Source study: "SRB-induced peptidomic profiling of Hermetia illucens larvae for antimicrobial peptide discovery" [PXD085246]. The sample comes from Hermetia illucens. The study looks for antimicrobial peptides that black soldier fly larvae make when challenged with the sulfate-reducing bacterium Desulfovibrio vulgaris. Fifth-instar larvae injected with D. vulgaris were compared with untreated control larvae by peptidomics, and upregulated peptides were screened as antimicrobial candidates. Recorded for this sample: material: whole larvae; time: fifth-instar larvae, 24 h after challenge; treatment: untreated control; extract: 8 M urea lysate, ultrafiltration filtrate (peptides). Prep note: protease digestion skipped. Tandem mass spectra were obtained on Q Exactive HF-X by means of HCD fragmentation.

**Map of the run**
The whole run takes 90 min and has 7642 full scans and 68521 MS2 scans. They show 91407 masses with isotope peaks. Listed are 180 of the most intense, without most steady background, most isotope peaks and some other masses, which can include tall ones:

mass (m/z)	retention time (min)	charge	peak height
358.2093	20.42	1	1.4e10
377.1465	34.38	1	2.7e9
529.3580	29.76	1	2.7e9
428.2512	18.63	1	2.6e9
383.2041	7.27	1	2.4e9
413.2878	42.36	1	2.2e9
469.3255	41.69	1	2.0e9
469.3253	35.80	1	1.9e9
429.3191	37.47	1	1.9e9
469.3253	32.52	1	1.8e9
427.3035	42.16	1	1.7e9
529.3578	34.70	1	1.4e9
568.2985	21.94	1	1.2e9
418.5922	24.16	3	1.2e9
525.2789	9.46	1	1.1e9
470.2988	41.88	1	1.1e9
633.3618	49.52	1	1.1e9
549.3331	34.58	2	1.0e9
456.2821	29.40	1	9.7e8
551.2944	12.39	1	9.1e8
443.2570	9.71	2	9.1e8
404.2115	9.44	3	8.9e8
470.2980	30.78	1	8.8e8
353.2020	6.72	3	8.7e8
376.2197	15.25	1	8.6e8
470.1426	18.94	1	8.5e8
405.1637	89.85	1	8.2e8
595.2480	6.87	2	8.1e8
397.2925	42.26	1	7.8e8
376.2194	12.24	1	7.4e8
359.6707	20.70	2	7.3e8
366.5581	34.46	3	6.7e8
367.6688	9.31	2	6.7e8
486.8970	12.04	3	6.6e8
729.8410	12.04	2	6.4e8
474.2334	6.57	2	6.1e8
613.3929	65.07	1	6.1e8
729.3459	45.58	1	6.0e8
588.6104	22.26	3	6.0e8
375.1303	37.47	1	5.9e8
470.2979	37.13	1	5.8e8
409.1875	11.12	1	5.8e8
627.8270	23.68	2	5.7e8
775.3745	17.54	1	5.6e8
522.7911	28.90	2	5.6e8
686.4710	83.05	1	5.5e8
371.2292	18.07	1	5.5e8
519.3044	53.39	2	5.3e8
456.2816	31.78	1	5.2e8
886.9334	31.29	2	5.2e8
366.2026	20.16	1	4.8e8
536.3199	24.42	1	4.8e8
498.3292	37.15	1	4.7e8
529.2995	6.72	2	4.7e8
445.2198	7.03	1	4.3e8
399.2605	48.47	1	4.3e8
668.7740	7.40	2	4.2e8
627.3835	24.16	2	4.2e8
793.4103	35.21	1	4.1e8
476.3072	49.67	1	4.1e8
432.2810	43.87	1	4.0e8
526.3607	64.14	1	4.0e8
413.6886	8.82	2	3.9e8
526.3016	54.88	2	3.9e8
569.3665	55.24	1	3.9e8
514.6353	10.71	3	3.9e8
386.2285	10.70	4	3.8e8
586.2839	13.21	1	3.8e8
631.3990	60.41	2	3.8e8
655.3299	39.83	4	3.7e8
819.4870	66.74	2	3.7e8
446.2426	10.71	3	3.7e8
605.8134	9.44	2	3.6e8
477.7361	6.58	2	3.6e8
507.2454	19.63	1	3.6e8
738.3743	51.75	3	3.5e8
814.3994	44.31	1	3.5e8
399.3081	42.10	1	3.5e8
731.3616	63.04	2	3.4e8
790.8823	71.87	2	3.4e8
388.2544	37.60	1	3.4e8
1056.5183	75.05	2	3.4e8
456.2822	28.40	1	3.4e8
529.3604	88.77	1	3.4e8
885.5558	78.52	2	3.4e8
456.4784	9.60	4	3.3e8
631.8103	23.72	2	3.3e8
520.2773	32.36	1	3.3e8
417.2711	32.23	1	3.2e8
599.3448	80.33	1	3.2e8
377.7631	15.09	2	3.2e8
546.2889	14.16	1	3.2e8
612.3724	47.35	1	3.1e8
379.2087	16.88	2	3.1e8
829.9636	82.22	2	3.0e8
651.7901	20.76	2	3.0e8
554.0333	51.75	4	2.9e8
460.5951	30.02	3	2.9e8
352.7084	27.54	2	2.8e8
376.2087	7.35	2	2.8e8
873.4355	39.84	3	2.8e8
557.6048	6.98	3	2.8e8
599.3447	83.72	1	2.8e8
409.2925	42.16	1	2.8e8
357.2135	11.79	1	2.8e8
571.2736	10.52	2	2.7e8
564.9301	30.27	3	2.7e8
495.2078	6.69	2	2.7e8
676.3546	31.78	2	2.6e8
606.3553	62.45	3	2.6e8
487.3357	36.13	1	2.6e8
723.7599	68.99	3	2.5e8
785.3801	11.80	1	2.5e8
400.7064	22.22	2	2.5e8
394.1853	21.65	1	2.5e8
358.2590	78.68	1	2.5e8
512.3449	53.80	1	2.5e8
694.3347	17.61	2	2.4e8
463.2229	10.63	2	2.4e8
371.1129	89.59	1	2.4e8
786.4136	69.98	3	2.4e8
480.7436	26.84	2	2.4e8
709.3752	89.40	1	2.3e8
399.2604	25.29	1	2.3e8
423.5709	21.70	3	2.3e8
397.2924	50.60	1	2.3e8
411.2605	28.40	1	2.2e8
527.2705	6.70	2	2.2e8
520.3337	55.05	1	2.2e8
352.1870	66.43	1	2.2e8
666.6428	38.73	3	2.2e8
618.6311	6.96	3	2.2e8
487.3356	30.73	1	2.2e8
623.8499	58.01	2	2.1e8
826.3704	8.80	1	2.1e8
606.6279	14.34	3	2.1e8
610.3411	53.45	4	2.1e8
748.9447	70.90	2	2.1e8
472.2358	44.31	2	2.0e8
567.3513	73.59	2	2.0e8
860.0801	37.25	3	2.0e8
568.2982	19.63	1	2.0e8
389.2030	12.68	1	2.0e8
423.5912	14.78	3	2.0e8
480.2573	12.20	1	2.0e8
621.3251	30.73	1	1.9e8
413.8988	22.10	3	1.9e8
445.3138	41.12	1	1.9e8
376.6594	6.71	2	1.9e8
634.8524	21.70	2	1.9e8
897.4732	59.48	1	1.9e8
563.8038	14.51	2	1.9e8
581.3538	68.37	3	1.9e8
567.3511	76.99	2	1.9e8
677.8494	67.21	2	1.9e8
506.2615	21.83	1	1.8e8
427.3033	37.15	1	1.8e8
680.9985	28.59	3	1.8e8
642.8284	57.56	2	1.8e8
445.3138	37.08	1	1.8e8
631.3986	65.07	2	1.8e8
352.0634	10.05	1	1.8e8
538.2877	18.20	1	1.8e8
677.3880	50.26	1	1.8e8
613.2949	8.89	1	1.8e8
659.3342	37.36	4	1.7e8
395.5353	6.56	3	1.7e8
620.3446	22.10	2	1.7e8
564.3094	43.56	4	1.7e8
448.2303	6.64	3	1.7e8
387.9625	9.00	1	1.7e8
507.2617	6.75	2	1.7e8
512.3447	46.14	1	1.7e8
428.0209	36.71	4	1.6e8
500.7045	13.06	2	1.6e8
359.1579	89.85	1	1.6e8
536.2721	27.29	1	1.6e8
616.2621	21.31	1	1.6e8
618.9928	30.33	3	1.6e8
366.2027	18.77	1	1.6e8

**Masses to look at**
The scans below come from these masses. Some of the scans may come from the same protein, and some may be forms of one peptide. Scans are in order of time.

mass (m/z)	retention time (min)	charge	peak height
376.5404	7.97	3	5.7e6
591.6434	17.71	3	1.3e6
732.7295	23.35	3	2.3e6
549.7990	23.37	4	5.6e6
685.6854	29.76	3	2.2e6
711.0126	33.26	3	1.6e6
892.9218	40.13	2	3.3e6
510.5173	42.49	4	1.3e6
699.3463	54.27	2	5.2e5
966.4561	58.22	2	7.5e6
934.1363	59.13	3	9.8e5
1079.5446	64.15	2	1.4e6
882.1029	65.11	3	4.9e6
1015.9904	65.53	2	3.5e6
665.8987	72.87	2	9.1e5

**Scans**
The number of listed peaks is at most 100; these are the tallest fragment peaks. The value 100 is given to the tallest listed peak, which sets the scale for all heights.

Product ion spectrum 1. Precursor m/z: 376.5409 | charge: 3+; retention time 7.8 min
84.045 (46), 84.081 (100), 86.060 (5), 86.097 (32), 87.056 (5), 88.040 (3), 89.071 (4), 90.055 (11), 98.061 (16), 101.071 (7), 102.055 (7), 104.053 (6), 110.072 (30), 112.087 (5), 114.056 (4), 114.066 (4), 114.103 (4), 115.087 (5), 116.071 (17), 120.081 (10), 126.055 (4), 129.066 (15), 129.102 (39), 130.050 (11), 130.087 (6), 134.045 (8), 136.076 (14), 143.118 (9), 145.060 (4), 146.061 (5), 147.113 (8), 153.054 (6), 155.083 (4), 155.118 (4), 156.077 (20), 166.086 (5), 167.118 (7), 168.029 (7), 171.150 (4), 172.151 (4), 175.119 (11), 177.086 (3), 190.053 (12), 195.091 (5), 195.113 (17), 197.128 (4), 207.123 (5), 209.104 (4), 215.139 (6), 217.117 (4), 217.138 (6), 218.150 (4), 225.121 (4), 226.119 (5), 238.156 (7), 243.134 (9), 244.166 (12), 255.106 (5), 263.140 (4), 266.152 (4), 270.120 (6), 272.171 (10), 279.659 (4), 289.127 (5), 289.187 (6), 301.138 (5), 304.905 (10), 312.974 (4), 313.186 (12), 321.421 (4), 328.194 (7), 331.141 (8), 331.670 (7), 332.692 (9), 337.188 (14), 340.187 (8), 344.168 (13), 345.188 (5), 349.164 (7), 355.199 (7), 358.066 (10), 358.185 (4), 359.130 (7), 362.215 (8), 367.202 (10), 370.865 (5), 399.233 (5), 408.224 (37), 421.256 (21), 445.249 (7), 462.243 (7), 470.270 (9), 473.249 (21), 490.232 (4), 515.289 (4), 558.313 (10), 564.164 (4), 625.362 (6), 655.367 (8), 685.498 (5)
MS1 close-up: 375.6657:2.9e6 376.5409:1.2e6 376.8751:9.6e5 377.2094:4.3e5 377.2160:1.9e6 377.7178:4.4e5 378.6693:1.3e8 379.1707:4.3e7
Best hit: RSTQPHFVR (75%)
From: Myosin heavy chain (HERILL_LOCUS8712, A0A7R8URW7), if the peptide is right
Assignments: 84.045 is imm Q-NH3, 101.071 is imm Q, 110.072 is imm H, 112.087 is imm R-NH3, 120.081 is imm F, 175.119 is y1, 279.659 is y4(2+), 345.188 is b3, 370.865 is prec-NH3(3+), 421.256 is y3, 445.249 is a4, 473.249 is b4, 558.313 is y4, 655.367 is y5

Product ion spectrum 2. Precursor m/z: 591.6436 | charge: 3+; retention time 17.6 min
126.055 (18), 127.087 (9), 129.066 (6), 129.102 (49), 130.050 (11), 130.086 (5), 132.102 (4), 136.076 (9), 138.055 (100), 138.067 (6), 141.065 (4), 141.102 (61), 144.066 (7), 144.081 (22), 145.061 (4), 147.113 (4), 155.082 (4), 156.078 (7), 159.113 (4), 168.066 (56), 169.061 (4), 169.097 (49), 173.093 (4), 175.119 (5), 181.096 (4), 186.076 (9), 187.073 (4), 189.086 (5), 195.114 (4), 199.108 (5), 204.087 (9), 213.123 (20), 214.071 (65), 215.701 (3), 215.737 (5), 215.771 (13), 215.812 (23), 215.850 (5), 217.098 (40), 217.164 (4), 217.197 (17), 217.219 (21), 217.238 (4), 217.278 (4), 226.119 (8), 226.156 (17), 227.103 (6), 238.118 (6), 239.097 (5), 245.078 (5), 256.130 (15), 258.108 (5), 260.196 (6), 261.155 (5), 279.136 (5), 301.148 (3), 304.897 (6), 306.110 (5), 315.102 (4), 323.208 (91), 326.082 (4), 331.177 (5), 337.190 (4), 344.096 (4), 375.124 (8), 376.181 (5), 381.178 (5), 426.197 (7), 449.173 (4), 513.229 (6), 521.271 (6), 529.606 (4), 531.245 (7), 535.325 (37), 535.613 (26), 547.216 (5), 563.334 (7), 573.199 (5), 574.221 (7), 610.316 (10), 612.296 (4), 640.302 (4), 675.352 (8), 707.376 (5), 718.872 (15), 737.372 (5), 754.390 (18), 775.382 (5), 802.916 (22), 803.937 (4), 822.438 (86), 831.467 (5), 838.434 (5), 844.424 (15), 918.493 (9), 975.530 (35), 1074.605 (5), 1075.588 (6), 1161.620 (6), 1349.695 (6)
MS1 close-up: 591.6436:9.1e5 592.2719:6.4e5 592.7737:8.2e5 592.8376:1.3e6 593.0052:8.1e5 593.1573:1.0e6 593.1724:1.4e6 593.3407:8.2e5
Best hit: PAPASSTSVGSGSRSPSKL (99%)
From: Protein transport protein Sec61 subunit beta (HERILL_LOCUS10981, A0A7R8UWP1)
Assignments: 132.102 is y1, 141.102 is a2, 169.097 is b2, 260.196 is y2, 337.190 is b4, 535.613 is y17(3+), 612.296 is b7, 675.352 is y14(2+), 718.872 is y15(2+), 754.390 is y16(2+), 802.916 is y17(2+), 831.467 is y8, 838.434 is y18(2+), 918.493 is y9, 975.530 is y10, 1074.605 is y11, 1161.620 is y12, 1349.695 is y14

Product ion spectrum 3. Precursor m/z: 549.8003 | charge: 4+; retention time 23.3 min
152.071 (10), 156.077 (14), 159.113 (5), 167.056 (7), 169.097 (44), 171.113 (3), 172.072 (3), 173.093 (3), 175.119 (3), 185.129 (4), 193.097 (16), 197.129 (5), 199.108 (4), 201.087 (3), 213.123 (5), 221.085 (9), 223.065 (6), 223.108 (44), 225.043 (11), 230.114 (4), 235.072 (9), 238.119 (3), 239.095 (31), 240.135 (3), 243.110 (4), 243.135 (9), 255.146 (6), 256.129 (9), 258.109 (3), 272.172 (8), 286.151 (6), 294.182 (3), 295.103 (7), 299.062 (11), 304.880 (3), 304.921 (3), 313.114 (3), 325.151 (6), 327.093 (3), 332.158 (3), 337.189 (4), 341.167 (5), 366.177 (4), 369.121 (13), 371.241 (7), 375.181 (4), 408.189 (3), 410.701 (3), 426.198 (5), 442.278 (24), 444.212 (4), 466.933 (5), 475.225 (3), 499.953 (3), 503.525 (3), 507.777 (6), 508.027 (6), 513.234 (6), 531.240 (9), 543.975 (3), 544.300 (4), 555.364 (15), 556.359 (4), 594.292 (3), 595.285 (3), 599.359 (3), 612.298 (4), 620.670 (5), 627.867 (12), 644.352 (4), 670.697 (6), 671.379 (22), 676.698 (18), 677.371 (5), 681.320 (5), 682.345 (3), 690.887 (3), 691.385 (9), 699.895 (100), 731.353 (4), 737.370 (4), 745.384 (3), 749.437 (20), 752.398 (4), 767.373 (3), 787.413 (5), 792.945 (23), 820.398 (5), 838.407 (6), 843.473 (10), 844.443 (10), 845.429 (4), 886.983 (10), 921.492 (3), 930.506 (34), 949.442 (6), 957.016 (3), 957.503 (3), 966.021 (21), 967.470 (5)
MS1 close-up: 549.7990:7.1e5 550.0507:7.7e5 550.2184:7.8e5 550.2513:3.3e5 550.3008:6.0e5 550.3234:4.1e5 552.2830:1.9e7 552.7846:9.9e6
Compared with scan 2, this peptide measures about 423.26 Da heavier. Shared peaks include that scan's b2, b4 and b7. Moved by the same mass, divided by the ion's charge: scan 2's y1 to 555.364 (y5 here), y14(2+) to 886.983 (y18(2+) here), y15(2+) to 930.506 (y19(2+) here), y16(2+) to 966.021 (y20(2+) here), y17(3+) to 676.698 (y21(3+) here).
Best hit: PAPASSTSVGSGSRSPSKLAVPR (99%)
From: Protein transport protein Sec61 subunit beta (HERILL_LOCUS10981, A0A7R8UWP1)
Assignments: 169.097 is b2, 171.113 is AV internal, 175.119 is y1, 185.129 is LA internal, 197.129 is VP internal, 238.119 is PAS-H2O internal, 240.135 is APA internal, 255.146 is y2-NH3, 256.129 is PAS internal, 272.172 is y2, 337.189 is b4, 371.241 is y3, 442.278 is y4, 444.212 is PASST internal, 466.933 is y14(3+), 499.953 is y15(3+), 507.777 is y21(4+), 508.027 is y21(4+) isotope, 531.240 is PASSTS internal, 555.364 is y5, 594.292 is b7-H2O, 599.359 is y11(2+), 612.298 is b7, 620.670 is y19(3+), 627.867 is y12(2+), 644.352 is y20(3+), 671.379 is y13(2+), 676.698 is y21(3+), 681.320 is b8-H2O, 690.887 is y14-H2O(2+), 691.385 is y14-NH3(2+), 699.895 is y14(2+), 749.437 is y15(2+), 792.945 is y16(2+), 843.473 is y17(2+), 886.983 is y18(2+), 921.492 is y19-H2O(2+), 930.506 is y19(2+), 957.016 is y20-H2O(2+), 957.503 is y20-NH3(2+), 966.021 is y20(2+)

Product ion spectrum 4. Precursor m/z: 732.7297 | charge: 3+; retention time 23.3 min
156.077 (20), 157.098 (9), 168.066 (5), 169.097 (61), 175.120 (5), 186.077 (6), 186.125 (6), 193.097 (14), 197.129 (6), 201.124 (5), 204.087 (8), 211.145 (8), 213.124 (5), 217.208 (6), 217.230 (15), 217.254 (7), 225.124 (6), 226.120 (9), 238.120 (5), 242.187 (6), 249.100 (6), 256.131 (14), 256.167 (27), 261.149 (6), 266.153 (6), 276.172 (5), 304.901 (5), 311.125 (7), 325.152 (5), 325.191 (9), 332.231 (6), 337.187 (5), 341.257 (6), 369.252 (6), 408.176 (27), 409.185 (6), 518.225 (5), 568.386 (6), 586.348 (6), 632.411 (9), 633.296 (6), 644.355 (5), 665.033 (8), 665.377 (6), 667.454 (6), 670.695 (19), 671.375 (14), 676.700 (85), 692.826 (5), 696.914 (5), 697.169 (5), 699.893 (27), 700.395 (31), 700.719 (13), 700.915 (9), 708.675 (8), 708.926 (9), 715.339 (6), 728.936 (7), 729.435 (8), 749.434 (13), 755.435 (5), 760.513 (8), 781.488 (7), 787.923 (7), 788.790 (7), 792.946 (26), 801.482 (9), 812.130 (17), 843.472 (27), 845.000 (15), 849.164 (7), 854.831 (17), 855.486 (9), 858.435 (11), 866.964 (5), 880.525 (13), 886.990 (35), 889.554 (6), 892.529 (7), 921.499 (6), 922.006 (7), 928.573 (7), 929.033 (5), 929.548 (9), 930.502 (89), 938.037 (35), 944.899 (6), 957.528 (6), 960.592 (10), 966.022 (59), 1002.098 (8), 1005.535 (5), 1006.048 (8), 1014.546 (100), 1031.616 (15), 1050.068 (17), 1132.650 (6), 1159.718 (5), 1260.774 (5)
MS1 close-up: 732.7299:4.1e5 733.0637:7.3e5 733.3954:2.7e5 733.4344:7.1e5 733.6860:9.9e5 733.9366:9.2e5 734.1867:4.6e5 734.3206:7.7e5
Same neutral mass as scan 3, in a different charge state and at about the same time. Shared peaks include that scan's y15(2+), y16(2+), y17(2+), y18(2+), y19(2+), y20(2+), y20(3+) and y21(3+).
Best hit: PAPASSTSVGSGSRSPSKLAVPR (99%)
From: Protein transport protein Sec61 subunit beta (HERILL_LOCUS10981, A0A7R8UWP1)
Assignments: 169.097 is b2, 175.120 is y1, 186.125 is y3(2+), 238.120 is PAS-H2O internal, 256.131 is PAS internal, 266.153 is b3, 337.187 is b4, 644.355 is y20(3+), 671.375 is y13(2+), 676.700 is y21(3+), 699.893 is y14(2+), 700.395 is y14(2+) isotope, 749.434 is y15(2+), 792.946 is y16(2+), 843.472 is y17(2+), 886.990 is y18(2+), 921.499 is y19-H2O(2+), 922.006 is y19-H2O(2+) isotope, 930.502 is y19(2+), 966.022 is y20(2+), 1005.535 is y21-H2O(2+), 1006.048 is y21-NH3(2+), 1014.546 is y21(2+), 1050.068 is y22(2+)

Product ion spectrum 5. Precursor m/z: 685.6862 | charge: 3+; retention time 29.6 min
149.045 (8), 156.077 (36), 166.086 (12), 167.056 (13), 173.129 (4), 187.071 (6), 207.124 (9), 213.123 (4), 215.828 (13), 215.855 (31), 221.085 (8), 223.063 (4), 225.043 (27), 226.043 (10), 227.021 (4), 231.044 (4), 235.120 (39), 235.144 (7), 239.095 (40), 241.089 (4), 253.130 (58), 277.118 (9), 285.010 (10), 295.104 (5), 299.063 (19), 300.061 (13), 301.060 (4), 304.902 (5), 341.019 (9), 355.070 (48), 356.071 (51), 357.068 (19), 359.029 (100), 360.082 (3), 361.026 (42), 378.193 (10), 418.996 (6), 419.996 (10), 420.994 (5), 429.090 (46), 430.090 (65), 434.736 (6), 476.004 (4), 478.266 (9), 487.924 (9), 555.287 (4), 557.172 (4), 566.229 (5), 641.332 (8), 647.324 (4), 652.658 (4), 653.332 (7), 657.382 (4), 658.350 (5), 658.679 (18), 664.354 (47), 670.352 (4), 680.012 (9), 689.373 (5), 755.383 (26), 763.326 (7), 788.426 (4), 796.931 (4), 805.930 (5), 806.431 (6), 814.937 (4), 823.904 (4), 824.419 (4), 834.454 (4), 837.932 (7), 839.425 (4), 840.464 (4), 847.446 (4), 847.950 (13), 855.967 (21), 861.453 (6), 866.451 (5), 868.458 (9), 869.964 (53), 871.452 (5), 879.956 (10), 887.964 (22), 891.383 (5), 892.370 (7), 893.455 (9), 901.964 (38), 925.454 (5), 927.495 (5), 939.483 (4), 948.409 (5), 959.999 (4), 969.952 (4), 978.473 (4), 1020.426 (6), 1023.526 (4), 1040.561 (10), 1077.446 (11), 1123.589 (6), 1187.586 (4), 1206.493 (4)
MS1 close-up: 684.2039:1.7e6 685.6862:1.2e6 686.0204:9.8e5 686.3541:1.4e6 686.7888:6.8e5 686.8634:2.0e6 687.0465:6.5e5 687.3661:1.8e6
Best hit: REQLNNLM[Oxidation]TTLRSTQPH (99%)
From: Myosin heavy chain (HERILL_LOCUS8712, A0A7R8URW7)
Assignments: 156.077 is y1, 235.120 is y2-H2O, 253.130 is y2, 378.193 is b6(2+), 434.736 is b7(2+), 641.332 is b5, 664.354 is prec-CH4SO(3+), 680.012 is prec-NH3(3+), 755.383 is b6, 837.932 is b14(2+), 840.464 is a7, 868.458 is b7, 893.455 is b15-NH3(2+), 901.964 is b15(2+), 1023.526 is y9-NH3, 1040.561 is y9, 1123.589 is y10-CH4SO, 1187.586 is y10

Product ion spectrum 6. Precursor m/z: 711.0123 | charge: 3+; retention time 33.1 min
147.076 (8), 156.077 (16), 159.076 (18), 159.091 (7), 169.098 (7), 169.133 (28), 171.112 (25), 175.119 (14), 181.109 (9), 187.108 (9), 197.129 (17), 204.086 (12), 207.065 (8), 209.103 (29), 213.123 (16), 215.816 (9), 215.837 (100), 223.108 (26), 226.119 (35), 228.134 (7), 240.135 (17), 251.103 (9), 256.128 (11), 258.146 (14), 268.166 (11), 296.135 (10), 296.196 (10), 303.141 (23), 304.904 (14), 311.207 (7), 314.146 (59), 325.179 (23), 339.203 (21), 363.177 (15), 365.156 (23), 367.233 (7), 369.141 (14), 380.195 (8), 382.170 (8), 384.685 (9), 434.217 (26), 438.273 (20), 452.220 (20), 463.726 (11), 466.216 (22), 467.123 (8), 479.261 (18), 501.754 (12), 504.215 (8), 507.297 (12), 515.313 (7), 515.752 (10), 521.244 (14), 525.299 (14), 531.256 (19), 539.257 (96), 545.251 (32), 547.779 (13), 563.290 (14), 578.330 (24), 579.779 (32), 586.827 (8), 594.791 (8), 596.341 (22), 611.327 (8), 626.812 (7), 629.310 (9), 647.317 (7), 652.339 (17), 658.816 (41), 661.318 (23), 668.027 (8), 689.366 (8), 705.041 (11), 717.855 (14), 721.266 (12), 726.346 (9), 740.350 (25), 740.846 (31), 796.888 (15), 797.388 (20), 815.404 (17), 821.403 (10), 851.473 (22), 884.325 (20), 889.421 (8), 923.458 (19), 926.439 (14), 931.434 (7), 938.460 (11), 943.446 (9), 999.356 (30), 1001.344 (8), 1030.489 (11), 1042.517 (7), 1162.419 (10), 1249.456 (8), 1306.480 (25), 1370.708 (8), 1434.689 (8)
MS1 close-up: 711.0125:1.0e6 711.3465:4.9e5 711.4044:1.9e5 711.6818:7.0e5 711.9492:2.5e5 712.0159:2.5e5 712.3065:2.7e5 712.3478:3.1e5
Best hit: SAPVHRMM[Oxidation]YVQYLPQHAS (55%); else SAPVHRM[Oxidation]MYVQYLPQHAS (45%)
The peaks do not settle the modification site.
From: Uncharacterized protein (HERILL_LOCUS5158, A0A7R8YS20)
Assignments under the best match: 159.076 is b2, 228.134 is a3, 256.128 is b3, 268.166 is APV internal, 296.135 is y3-H2O, 314.146 is y3, 339.203 is LPQ internal, 363.177 is PQH internal, 434.217 is PQHA internal, 463.726 is b8(2+), 521.244 is y5-H2O, 539.257 is y5, 545.251 is b9(2+), 594.791 is b10(2+), 652.339 is y6, 658.816 is b11(2+), 740.350 is b12(2+), 740.846 is b12(2+) isotope, 796.888 is b13(2+), 797.388 is y7-H2O, 815.404 is y7, 926.439 is b8, 938.460 is y15(2+), 943.446 is y8, 1042.517 is y9

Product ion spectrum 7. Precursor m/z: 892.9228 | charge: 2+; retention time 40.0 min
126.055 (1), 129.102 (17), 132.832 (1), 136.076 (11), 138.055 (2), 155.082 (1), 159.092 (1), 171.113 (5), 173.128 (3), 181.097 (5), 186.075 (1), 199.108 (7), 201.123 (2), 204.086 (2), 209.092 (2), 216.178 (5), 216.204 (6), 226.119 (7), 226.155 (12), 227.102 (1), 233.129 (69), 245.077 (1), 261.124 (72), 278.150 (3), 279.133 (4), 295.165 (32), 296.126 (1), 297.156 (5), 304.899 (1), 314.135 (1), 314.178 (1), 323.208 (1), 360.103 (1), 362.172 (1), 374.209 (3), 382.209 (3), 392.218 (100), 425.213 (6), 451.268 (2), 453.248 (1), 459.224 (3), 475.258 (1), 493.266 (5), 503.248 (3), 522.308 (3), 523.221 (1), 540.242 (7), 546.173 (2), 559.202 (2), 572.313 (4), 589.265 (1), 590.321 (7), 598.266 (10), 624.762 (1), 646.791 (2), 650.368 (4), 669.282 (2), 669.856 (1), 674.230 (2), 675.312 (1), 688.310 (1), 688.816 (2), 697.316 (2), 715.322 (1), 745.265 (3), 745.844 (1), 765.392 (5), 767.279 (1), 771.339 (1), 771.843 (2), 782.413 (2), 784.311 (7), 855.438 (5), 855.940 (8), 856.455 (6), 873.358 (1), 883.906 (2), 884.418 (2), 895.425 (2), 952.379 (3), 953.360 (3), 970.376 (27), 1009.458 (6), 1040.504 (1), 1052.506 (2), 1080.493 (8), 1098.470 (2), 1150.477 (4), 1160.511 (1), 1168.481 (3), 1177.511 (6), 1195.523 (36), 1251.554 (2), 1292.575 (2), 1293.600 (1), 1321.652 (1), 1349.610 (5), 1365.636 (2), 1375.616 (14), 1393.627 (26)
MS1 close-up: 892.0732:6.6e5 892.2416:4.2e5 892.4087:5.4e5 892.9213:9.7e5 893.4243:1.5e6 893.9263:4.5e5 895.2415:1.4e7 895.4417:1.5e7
Best hit: PKPQAQDEDADPTPYL (99%)
From: Myosin heavy chain (HERILL_LOCUS8712, A0A7R8URW7)
Assignments: 136.076 is imm Y, 171.113 is PT-CO internal, 181.097 is PT-H2O internal, 199.108 is PT internal, 226.119 is PQ internal, 226.155 is b2, 233.129 is PY-CO internal, 245.077 is DE internal, 261.124 is PY internal, 295.165 is y2, 296.126 is DPT-H2O internal, 297.156 is PQA internal, 314.135 is DPT internal, 323.208 is b3, 360.103 is DED internal, 362.172 is TPY internal, 374.209 is y3-H2O, 392.218 is y3, 425.213 is PQAQ internal, 451.268 is b4, 459.224 is PTPY internal, 475.258 is y4-H2O, 493.266 is y4, 522.308 is b5, 540.242 is PQAQD internal, 572.313 is y5-H2O, 589.265 is b11-H2O(2+), 590.321 is y5, 598.266 is b11(2+), 646.791 is b12(2+), 650.368 is b6, 669.282 is PQAQDE internal, 688.310 is b13-H2O(2+), 688.816 is b13-H2O(2+) isotope, 697.316 is b13(2+), 745.844 is b14(2+), 765.392 is b7, 884.418 is prec-NH3(2+), 1009.458 is b9, 1052.506 is a10, 1080.493 is b10, 1177.511 is b11-H2O, 1195.523 is b11, 1292.575 is b12, 1365.636 is a13, 1375.616 is b13-H2O, 1393.627 is b13

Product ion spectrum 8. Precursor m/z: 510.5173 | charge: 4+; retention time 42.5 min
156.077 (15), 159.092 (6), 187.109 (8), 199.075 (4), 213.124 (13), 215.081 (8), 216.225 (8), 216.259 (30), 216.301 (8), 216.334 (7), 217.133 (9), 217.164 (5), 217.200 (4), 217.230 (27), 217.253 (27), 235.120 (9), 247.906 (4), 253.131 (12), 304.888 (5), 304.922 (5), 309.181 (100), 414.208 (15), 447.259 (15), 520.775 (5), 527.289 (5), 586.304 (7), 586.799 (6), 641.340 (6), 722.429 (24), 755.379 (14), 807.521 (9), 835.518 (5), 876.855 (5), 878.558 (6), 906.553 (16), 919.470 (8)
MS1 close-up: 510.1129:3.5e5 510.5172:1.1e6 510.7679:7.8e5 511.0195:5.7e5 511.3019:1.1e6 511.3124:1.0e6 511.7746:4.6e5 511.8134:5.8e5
Relative to scan 5, the neutral mass is about 16.00 Da lighter. Shared peaks include that scan's b5, b6, y1 and y2.
Best hit: REQLNNLMTTLRSTQPH (99%)
From: Myosin heavy chain (HERILL_LOCUS8712, A0A7R8URW7)
Assignments: 156.077 is y1, 235.120 is y2-H2O, 253.131 is y2, 414.208 is b3, 520.775 is y9(2+), 527.289 is b4, 586.304 is y10(2+), 641.340 is b5, 755.379 is b6

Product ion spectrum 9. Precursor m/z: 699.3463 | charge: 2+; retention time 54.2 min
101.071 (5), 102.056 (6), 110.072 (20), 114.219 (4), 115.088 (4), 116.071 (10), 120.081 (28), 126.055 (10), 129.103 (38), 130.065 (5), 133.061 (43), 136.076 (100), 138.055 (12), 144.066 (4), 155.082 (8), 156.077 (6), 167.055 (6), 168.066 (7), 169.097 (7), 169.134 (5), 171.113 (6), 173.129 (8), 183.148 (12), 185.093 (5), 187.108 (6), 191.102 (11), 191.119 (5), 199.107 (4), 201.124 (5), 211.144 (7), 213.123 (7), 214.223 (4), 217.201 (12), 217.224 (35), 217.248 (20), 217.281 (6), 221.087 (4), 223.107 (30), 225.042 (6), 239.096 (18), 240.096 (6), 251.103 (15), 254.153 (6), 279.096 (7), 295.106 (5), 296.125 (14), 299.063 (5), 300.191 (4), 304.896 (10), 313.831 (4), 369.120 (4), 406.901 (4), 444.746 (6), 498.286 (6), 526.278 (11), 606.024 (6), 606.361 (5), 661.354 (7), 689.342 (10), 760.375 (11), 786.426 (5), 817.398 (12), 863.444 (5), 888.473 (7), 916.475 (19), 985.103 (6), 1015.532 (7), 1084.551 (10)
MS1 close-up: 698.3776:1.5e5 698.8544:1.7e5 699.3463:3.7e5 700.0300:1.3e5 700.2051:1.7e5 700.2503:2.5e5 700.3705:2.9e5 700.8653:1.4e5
Best hit: FAIGHYAGVVSYN (99%)
From: Myosin heavy chain (HERILL_LOCUS8712, A0A7R8URW7)
Assignments: 110.072 is imm H, 120.081 is imm F, 133.061 is y1, 136.076 is imm Y, 191.119 is a2, 279.096 is y2-NH3, 296.125 is y2, 498.286 is a5, 526.278 is b5, 689.342 is b6, 760.375 is b7, 817.398 is b8, 888.473 is a9, 916.475 is b9, 1015.532 is b10, 1084.551 is b11-H2O

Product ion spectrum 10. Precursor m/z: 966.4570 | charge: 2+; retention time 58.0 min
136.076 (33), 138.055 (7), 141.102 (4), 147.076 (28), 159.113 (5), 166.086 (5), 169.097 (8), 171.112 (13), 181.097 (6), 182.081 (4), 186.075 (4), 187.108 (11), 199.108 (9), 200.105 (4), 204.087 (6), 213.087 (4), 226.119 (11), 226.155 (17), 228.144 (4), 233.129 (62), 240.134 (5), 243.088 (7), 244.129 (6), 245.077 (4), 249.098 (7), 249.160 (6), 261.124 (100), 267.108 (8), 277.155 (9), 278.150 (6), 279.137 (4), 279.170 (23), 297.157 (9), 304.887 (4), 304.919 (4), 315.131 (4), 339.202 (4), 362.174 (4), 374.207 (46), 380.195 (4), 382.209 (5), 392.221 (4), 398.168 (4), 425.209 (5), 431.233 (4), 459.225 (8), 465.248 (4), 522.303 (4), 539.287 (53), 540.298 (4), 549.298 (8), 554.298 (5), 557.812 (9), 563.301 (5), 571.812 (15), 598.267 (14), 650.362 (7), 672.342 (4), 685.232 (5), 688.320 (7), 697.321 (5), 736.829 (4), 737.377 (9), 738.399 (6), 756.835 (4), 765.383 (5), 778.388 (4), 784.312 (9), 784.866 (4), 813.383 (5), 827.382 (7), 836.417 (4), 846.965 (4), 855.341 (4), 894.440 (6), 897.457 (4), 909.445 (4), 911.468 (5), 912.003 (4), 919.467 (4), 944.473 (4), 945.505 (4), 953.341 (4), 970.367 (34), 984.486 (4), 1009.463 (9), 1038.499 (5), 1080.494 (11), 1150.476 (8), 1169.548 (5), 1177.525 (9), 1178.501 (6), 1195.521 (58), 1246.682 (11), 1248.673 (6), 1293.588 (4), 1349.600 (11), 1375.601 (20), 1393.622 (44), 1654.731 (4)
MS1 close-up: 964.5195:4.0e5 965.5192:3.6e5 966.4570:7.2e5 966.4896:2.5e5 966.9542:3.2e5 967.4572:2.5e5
Relative to scan 7, the neutral mass is about 147.07 Da heavier. Shared peaks include that scan's b6, b7, b9, b10, b11, b11(2+), b13 and b13(2+). Shifted by that mass: that scan's y3 to 539.287 (y4 here).
Best hit: PKPQAQDEDADPTPYLF (99%)
From: Myosin heavy chain (HERILL_LOCUS8712, A0A7R8URW7)
Assignments: 136.076 is imm Y, 166.086 is y1, 226.155 is b2, 279.170 is y2, 297.157 is PQA internal, 315.131 is AQD internal, 374.207 is PYL internal, 459.225 is PTPY internal, 522.303 is b5, 539.287 is y4, 598.267 is b11(2+), 650.362 is b6, 697.321 is b13(2+), 736.829 is b14-H2O(2+), 765.383 is b7, 827.382 is b15(2+), 894.440 is b8, 1009.463 is b9, 1080.494 is b10, 1178.501 is b11-NH3, 1195.521 is b11, 1375.601 is b13-H2O, 1393.622 is b13

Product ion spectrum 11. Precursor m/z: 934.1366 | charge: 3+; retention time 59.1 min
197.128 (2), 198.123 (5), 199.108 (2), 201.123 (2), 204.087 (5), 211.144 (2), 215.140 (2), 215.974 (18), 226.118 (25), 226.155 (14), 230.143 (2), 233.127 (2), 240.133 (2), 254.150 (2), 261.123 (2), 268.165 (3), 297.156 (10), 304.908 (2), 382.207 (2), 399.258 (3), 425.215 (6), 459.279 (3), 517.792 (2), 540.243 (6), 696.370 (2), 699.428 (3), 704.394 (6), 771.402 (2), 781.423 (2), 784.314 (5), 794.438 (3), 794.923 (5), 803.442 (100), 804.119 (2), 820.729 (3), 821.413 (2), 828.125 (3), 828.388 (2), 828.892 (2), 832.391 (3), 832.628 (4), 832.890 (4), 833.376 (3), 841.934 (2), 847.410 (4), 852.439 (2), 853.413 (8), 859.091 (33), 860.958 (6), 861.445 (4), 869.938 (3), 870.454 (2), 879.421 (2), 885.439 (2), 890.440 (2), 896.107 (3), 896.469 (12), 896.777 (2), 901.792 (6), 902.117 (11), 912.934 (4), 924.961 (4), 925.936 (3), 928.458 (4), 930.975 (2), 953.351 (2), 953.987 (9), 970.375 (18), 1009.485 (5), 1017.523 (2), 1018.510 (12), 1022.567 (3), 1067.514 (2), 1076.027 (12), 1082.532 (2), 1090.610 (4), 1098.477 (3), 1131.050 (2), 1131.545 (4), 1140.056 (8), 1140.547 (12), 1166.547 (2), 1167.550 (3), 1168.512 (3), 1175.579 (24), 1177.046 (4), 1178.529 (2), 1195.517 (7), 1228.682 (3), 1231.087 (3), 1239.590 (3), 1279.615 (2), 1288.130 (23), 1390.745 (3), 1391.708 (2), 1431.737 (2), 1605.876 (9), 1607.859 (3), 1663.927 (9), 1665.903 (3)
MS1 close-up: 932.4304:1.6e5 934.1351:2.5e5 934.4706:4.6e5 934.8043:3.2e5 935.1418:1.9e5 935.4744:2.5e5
Against scan 7, this peptide measures about 1015.56 Da heavier. Recurring here: that scan's b2 and b11. Moved by the same mass: scan 7's y5 to 1605.876 (y13 here).
Best hit: PKPQAQDEDADPTPYLFVSLEQRR (99%)
From: Myosin heavy chain (HERILL_LOCUS8712, A0A7R8URW7)
Assignments: 198.123 is PQ-CO internal, 199.108 is PT internal, 201.123 is SL internal, 226.118 is PQ internal, 226.155 is b2, 230.143 is y3(2+), 233.127 is PY-CO internal, 261.123 is PY internal, 297.156 is PQA internal, 425.215 is PQAQ internal, 459.279 is y3, 517.792 is y8(2+), 540.243 is PQAQD internal, 704.394 is y11(2+), 771.402 is y6-NH3, 794.438 is y13-H2O(2+), 794.923 is y13-NH3(2+), 803.442 is y13(2+), 852.439 is y14-NH3(2+), 859.091 is y22(3+), 860.958 is y14(2+), 896.469 is y15(2+), 928.458 is prec-NH3(3+), 953.987 is y16(2+), 1018.510 is y17(2+), 1067.514 is y18-NH3(2+), 1076.027 is y18(2+), 1131.050 is y19-H2O(2+), 1131.545 is y19-NH3(2+), 1140.056 is y19(2+), 1140.547 is y19(2+) isotope, 1166.547 is y20-H2O(2+), 1175.579 is y20(2+), 1195.517 is b11, 1231.087 is y21-NH3(2+), 1239.590 is y21(2+), 1279.615 is y22-NH3(2+), 1288.130 is y22(2+), 1390.745 is y11-NH3, 1605.876 is y13

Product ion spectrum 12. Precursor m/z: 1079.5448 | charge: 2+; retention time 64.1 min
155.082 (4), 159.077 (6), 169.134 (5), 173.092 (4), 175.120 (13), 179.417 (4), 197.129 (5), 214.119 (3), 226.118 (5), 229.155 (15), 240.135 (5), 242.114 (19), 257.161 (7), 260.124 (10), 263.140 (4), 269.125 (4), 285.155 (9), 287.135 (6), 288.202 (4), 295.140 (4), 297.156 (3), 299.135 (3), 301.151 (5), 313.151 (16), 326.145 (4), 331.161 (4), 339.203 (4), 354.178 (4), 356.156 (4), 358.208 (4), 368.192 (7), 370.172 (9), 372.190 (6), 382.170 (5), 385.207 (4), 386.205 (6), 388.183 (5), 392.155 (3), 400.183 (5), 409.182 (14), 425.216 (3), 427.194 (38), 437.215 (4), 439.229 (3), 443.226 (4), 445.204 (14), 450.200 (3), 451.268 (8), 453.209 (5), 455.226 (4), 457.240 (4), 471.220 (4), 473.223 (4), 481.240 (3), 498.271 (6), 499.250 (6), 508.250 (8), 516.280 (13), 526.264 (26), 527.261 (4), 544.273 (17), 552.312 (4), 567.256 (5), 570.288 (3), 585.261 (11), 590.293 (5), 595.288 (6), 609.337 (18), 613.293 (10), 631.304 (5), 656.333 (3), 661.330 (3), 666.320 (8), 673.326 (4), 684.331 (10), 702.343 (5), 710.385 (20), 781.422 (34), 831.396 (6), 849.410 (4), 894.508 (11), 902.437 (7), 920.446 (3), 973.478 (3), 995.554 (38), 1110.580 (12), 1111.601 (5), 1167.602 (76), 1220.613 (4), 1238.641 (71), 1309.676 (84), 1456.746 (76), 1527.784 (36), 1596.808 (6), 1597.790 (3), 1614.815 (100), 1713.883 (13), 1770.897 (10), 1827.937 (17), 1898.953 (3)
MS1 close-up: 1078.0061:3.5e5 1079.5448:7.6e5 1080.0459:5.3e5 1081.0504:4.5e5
Best hit: SATAGGVSAFAAGDTIATGTYLR (99%)
From: Uncharacterized protein (HERILL_LOCUS5158, A0A7R8YS20)
Assignments: 155.082 is AT-H2O internal, 159.077 is b2, 173.092 is AT internal, 175.120 is y1, 214.119 is GGV internal, 242.114 is b3-H2O, 260.124 is b3, 285.155 is AGGV internal, 287.135 is TAGG internal, 288.202 is y2, 301.151 is ATAG internal, 313.151 is b4-H2O, 331.161 is b4, 370.172 is b5-H2O, 388.183 is b5, 427.194 is b6-H2O, 445.204 is b6, 451.268 is y3, 516.280 is a7, 526.264 is b7-H2O, 544.273 is b7, 552.312 is y4, 609.337 is y5, 613.293 is b8-H2O, 631.304 is b8, 684.331 is b9-H2O, 702.343 is b9, 710.385 is y6, 781.422 is y7, 831.396 is b10-H2O, 849.410 is b10, 894.508 is y8, 902.437 is b11-H2O, 920.446 is b11, 973.478 is b12-H2O, 995.554 is y9, 1110.580 is y10, 1167.602 is y11, 1238.641 is y12, 1309.676 is y13, 1456.746 is y14, 1527.784 is y15, 1596.808 is y16-H2O, 1597.790 is y16-NH3, 1614.815 is y16, 1713.883 is y17, 1770.897 is y18, 1827.937 is y19, 1898.953 is y20

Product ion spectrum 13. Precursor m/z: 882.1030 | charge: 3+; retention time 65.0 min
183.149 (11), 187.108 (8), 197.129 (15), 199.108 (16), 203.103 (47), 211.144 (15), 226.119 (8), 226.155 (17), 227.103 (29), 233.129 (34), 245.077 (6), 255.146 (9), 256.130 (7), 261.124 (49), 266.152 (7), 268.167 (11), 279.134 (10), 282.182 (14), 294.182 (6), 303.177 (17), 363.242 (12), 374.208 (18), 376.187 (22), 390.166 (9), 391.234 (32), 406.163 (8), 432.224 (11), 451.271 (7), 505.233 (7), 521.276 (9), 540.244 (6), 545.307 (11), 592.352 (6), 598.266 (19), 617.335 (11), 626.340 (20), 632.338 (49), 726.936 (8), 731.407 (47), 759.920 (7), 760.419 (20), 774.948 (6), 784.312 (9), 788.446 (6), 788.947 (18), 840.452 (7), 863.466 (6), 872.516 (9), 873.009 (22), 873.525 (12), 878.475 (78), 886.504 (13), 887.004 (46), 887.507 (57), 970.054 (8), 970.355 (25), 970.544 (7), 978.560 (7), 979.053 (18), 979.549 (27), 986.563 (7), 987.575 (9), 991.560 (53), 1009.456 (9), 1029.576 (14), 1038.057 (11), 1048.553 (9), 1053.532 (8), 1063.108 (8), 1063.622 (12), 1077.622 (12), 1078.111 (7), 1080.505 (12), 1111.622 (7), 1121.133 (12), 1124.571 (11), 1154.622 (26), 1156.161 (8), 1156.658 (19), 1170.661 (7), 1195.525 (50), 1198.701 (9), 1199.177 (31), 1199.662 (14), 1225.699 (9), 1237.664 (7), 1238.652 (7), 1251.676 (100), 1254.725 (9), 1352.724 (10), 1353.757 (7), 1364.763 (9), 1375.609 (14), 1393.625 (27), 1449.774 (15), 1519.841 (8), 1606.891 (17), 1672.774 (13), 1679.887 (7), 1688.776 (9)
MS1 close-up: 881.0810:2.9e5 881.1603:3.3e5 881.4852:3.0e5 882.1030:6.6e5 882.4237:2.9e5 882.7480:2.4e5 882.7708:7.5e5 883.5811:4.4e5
Relative to scan 11, the neutral mass is about 156.10 Da lighter. The peaks in common include that scan's b2 and b11. Moved by the same mass, divided by the ion's charge: that scan's y3 to 303.177 (y2 here), y11(2+) to 626.340 (y10(2+) here), y13 to 1449.774 (y12 here).
Best hit: PKPQAQDEDADPTPYLFVSLEQR (99%)
From: Myosin heavy chain (HERILL_LOCUS8712, A0A7R8URW7)
Assignments: 226.155 is b2, 303.177 is y2, 374.208 is PYL internal, 432.224 is y3, 451.271 is b4, 505.233 is b9(2+), 521.276 is PYLF internal, 540.244 is PQAQD internal, 545.307 is y4, 598.266 is b11(2+), 617.335 is y10-H2O(2+), 626.340 is y10(2+), 632.338 is y5, 731.407 is y6, 878.475 is y7, 991.560 is y8, 1009.456 is b9, 1080.505 is b10, 1154.622 is y9, 1195.525 is b11, 1251.676 is y10, 1352.724 is y11, 1375.609 is b13-H2O, 1393.625 is b13, 1449.774 is y12

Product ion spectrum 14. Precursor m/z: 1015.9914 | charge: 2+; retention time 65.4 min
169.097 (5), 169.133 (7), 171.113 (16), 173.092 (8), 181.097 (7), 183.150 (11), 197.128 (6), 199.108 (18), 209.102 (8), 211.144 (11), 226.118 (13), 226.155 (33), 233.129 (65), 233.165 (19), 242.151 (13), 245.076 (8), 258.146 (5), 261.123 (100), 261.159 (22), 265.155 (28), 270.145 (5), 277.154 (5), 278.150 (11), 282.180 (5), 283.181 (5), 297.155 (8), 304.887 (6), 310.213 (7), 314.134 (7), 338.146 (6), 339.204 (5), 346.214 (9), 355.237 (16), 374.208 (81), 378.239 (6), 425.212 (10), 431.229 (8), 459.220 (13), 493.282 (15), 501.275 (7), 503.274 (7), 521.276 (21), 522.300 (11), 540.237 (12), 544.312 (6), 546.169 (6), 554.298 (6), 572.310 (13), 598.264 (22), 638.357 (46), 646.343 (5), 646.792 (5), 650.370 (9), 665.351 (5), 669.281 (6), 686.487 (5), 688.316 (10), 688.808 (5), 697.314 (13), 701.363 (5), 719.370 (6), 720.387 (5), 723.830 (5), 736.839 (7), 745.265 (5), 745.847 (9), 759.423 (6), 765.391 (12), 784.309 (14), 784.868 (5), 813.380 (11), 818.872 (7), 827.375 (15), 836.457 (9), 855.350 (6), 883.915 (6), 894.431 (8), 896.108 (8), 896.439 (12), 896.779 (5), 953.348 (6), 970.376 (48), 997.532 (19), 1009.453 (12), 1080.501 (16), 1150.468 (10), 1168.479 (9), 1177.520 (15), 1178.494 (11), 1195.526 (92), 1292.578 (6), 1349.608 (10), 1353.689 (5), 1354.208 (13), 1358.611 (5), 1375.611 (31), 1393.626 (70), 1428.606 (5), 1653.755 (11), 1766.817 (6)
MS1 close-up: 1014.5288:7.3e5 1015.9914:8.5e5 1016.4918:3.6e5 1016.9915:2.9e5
Against scan 10, the neutral mass is about 99.07 Da heavier. Recurring here: scan 10's b8, b9, b10, b11, b11(2+), b13, b13(2+) and b15(2+). Shifted by that mass: scan 10's y1 to 265.155 (y2 here), y2 to 378.239 (y3 here), y4 to 638.357 (y5 here).
Best hit: PKPQAQDEDADPTPYLFV (99%)
From: Myosin heavy chain (HERILL_LOCUS8712, A0A7R8URW7)
Assignments: 226.155 is b2, 265.155 is y2, 297.155 is PQA internal, 314.134 is DPT internal, 374.208 is PYL internal, 378.239 is y3, 425.212 is PQAQ internal, 521.276 is PYLF internal, 522.300 is b5, 572.310 is PTPYL internal, 598.264 is b11(2+), 638.357 is y5, 646.792 is b12(2+), 650.370 is b6, 669.281 is PQAQDE internal, 688.316 is b13-H2O(2+), 688.808 is b13-NH3(2+), 697.314 is b13(2+), 736.839 is b14-H2O(2+), 745.847 is b14(2+), 765.391 is b7, 818.872 is b15-NH3(2+), 827.375 is b15(2+), 836.457 is y7, 883.915 is b16(2+), 894.431 is b8, 1009.453 is b9, 1080.501 is b10, 1177.520 is b11-H2O, 1178.494 is b11-NH3, 1195.526 is b11, 1292.578 is b12, 1375.611 is b13-H2O, 1393.626 is b13, 1653.755 is b15, 1766.817 is b16

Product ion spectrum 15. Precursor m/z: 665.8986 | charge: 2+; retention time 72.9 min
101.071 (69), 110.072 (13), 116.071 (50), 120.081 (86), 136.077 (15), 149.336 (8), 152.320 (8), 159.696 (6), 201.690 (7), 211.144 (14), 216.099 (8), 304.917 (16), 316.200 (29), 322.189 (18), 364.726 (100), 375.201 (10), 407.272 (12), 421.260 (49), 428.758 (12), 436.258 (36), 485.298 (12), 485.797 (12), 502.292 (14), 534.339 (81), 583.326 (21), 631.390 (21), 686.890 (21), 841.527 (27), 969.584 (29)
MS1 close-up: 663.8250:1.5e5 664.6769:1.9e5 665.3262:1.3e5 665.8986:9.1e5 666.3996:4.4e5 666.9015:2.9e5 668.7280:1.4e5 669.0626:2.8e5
Best hit: ALHVIPPIQFVP (99%)
From: Uncharacterized protein (HERILL_LOCUS10488, A0A7R8UVM1)
Assignments: 101.071 is imm Q, 110.072 is imm H, 116.071 is y1, 120.081 is imm F, 211.144 is IP internal, 316.200 is b6(2+), 322.189 is b3, 364.726 is b7(2+), 375.201 is QFV internal, 421.260 is b4, 436.258 is PPIQ internal, 485.298 is b9(2+), 485.797 is b9(2+) isotope, 534.339 is b5, 583.326 is PPIQF internal, 631.390 is b6, 841.527 is b8, 969.584 is b9

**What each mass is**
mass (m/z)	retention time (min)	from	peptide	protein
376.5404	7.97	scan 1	RSTQPHFVR (uncertain)	Myosin heavy chain (A0A7R8URW7), if the peptide is right
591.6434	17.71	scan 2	PAPASSTSVGSGSRSPSKL	Protein transport protein Sec61 subunit beta (A0A7R8UWP1)
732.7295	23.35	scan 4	PAPASSTSVGSGSRSPSKLAVPR	Protein transport protein Sec61 subunit beta (A0A7R8UWP1)
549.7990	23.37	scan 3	PAPASSTSVGSGSRSPSKLAVPR	Protein transport protein Sec61 subunit beta (A0A7R8UWP1)
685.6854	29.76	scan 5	REQLNNLM[Oxidation]TTLRSTQPH	Myosin heavy chain (A0A7R8URW7)
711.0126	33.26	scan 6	SAPVHRMM[Oxidation]YVQYLPQHAS (site uncertain)	Uncharacterized protein (A0A7R8YS20)
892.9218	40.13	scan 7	PKPQAQDEDADPTPYL	Myosin heavy chain (A0A7R8URW7)
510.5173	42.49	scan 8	REQLNNLMTTLRSTQPH	Myosin heavy chain (A0A7R8URW7)
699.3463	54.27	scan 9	FAIGHYAGVVSYN	Myosin heavy chain (A0A7R8URW7)
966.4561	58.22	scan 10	PKPQAQDEDADPTPYLF	Myosin heavy chain (A0A7R8URW7)
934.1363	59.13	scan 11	PKPQAQDEDADPTPYLFVSLEQRR	Myosin heavy chain (A0A7R8URW7)
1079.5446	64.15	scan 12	SATAGGVSAFAAGDTIATGTYLR	Uncharacterized protein (A0A7R8YS20)
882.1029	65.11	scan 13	PKPQAQDEDADPTPYLFVSLEQR	Myosin heavy chain (A0A7R8URW7)
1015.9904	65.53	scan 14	PKPQAQDEDADPTPYLFV	Myosin heavy chain (A0A7R8URW7)
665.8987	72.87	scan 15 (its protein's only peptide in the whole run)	ALHVIPPIQFVP	Uncharacterized protein (A0A7R8UVM1) (rests on one peptide)

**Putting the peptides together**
- Scans 2, 3 and 4: 2 peptides of Protein transport protein Sec61 subunit beta (HERILL_LOCUS10981, A0A7R8UWP1). These scans cover residues 2-24 of its 96 residues.
- Scans 5, 7, 8, 9, 10, 11, 13 and 14: 7 peptides of Myosin heavy chain (HERILL_LOCUS8712, A0A7R8URW7). These scans cover residues 2-25, 625-637 and 701-717 of its 828 residues. Scan 1 may belong here too.
- Scans 6 and 12: 2 peptides of Uncharacterized protein (HERILL_LOCUS5158, A0A7R8YS20). These scans cover residues 39-56 and 59-81 of its 381 residues.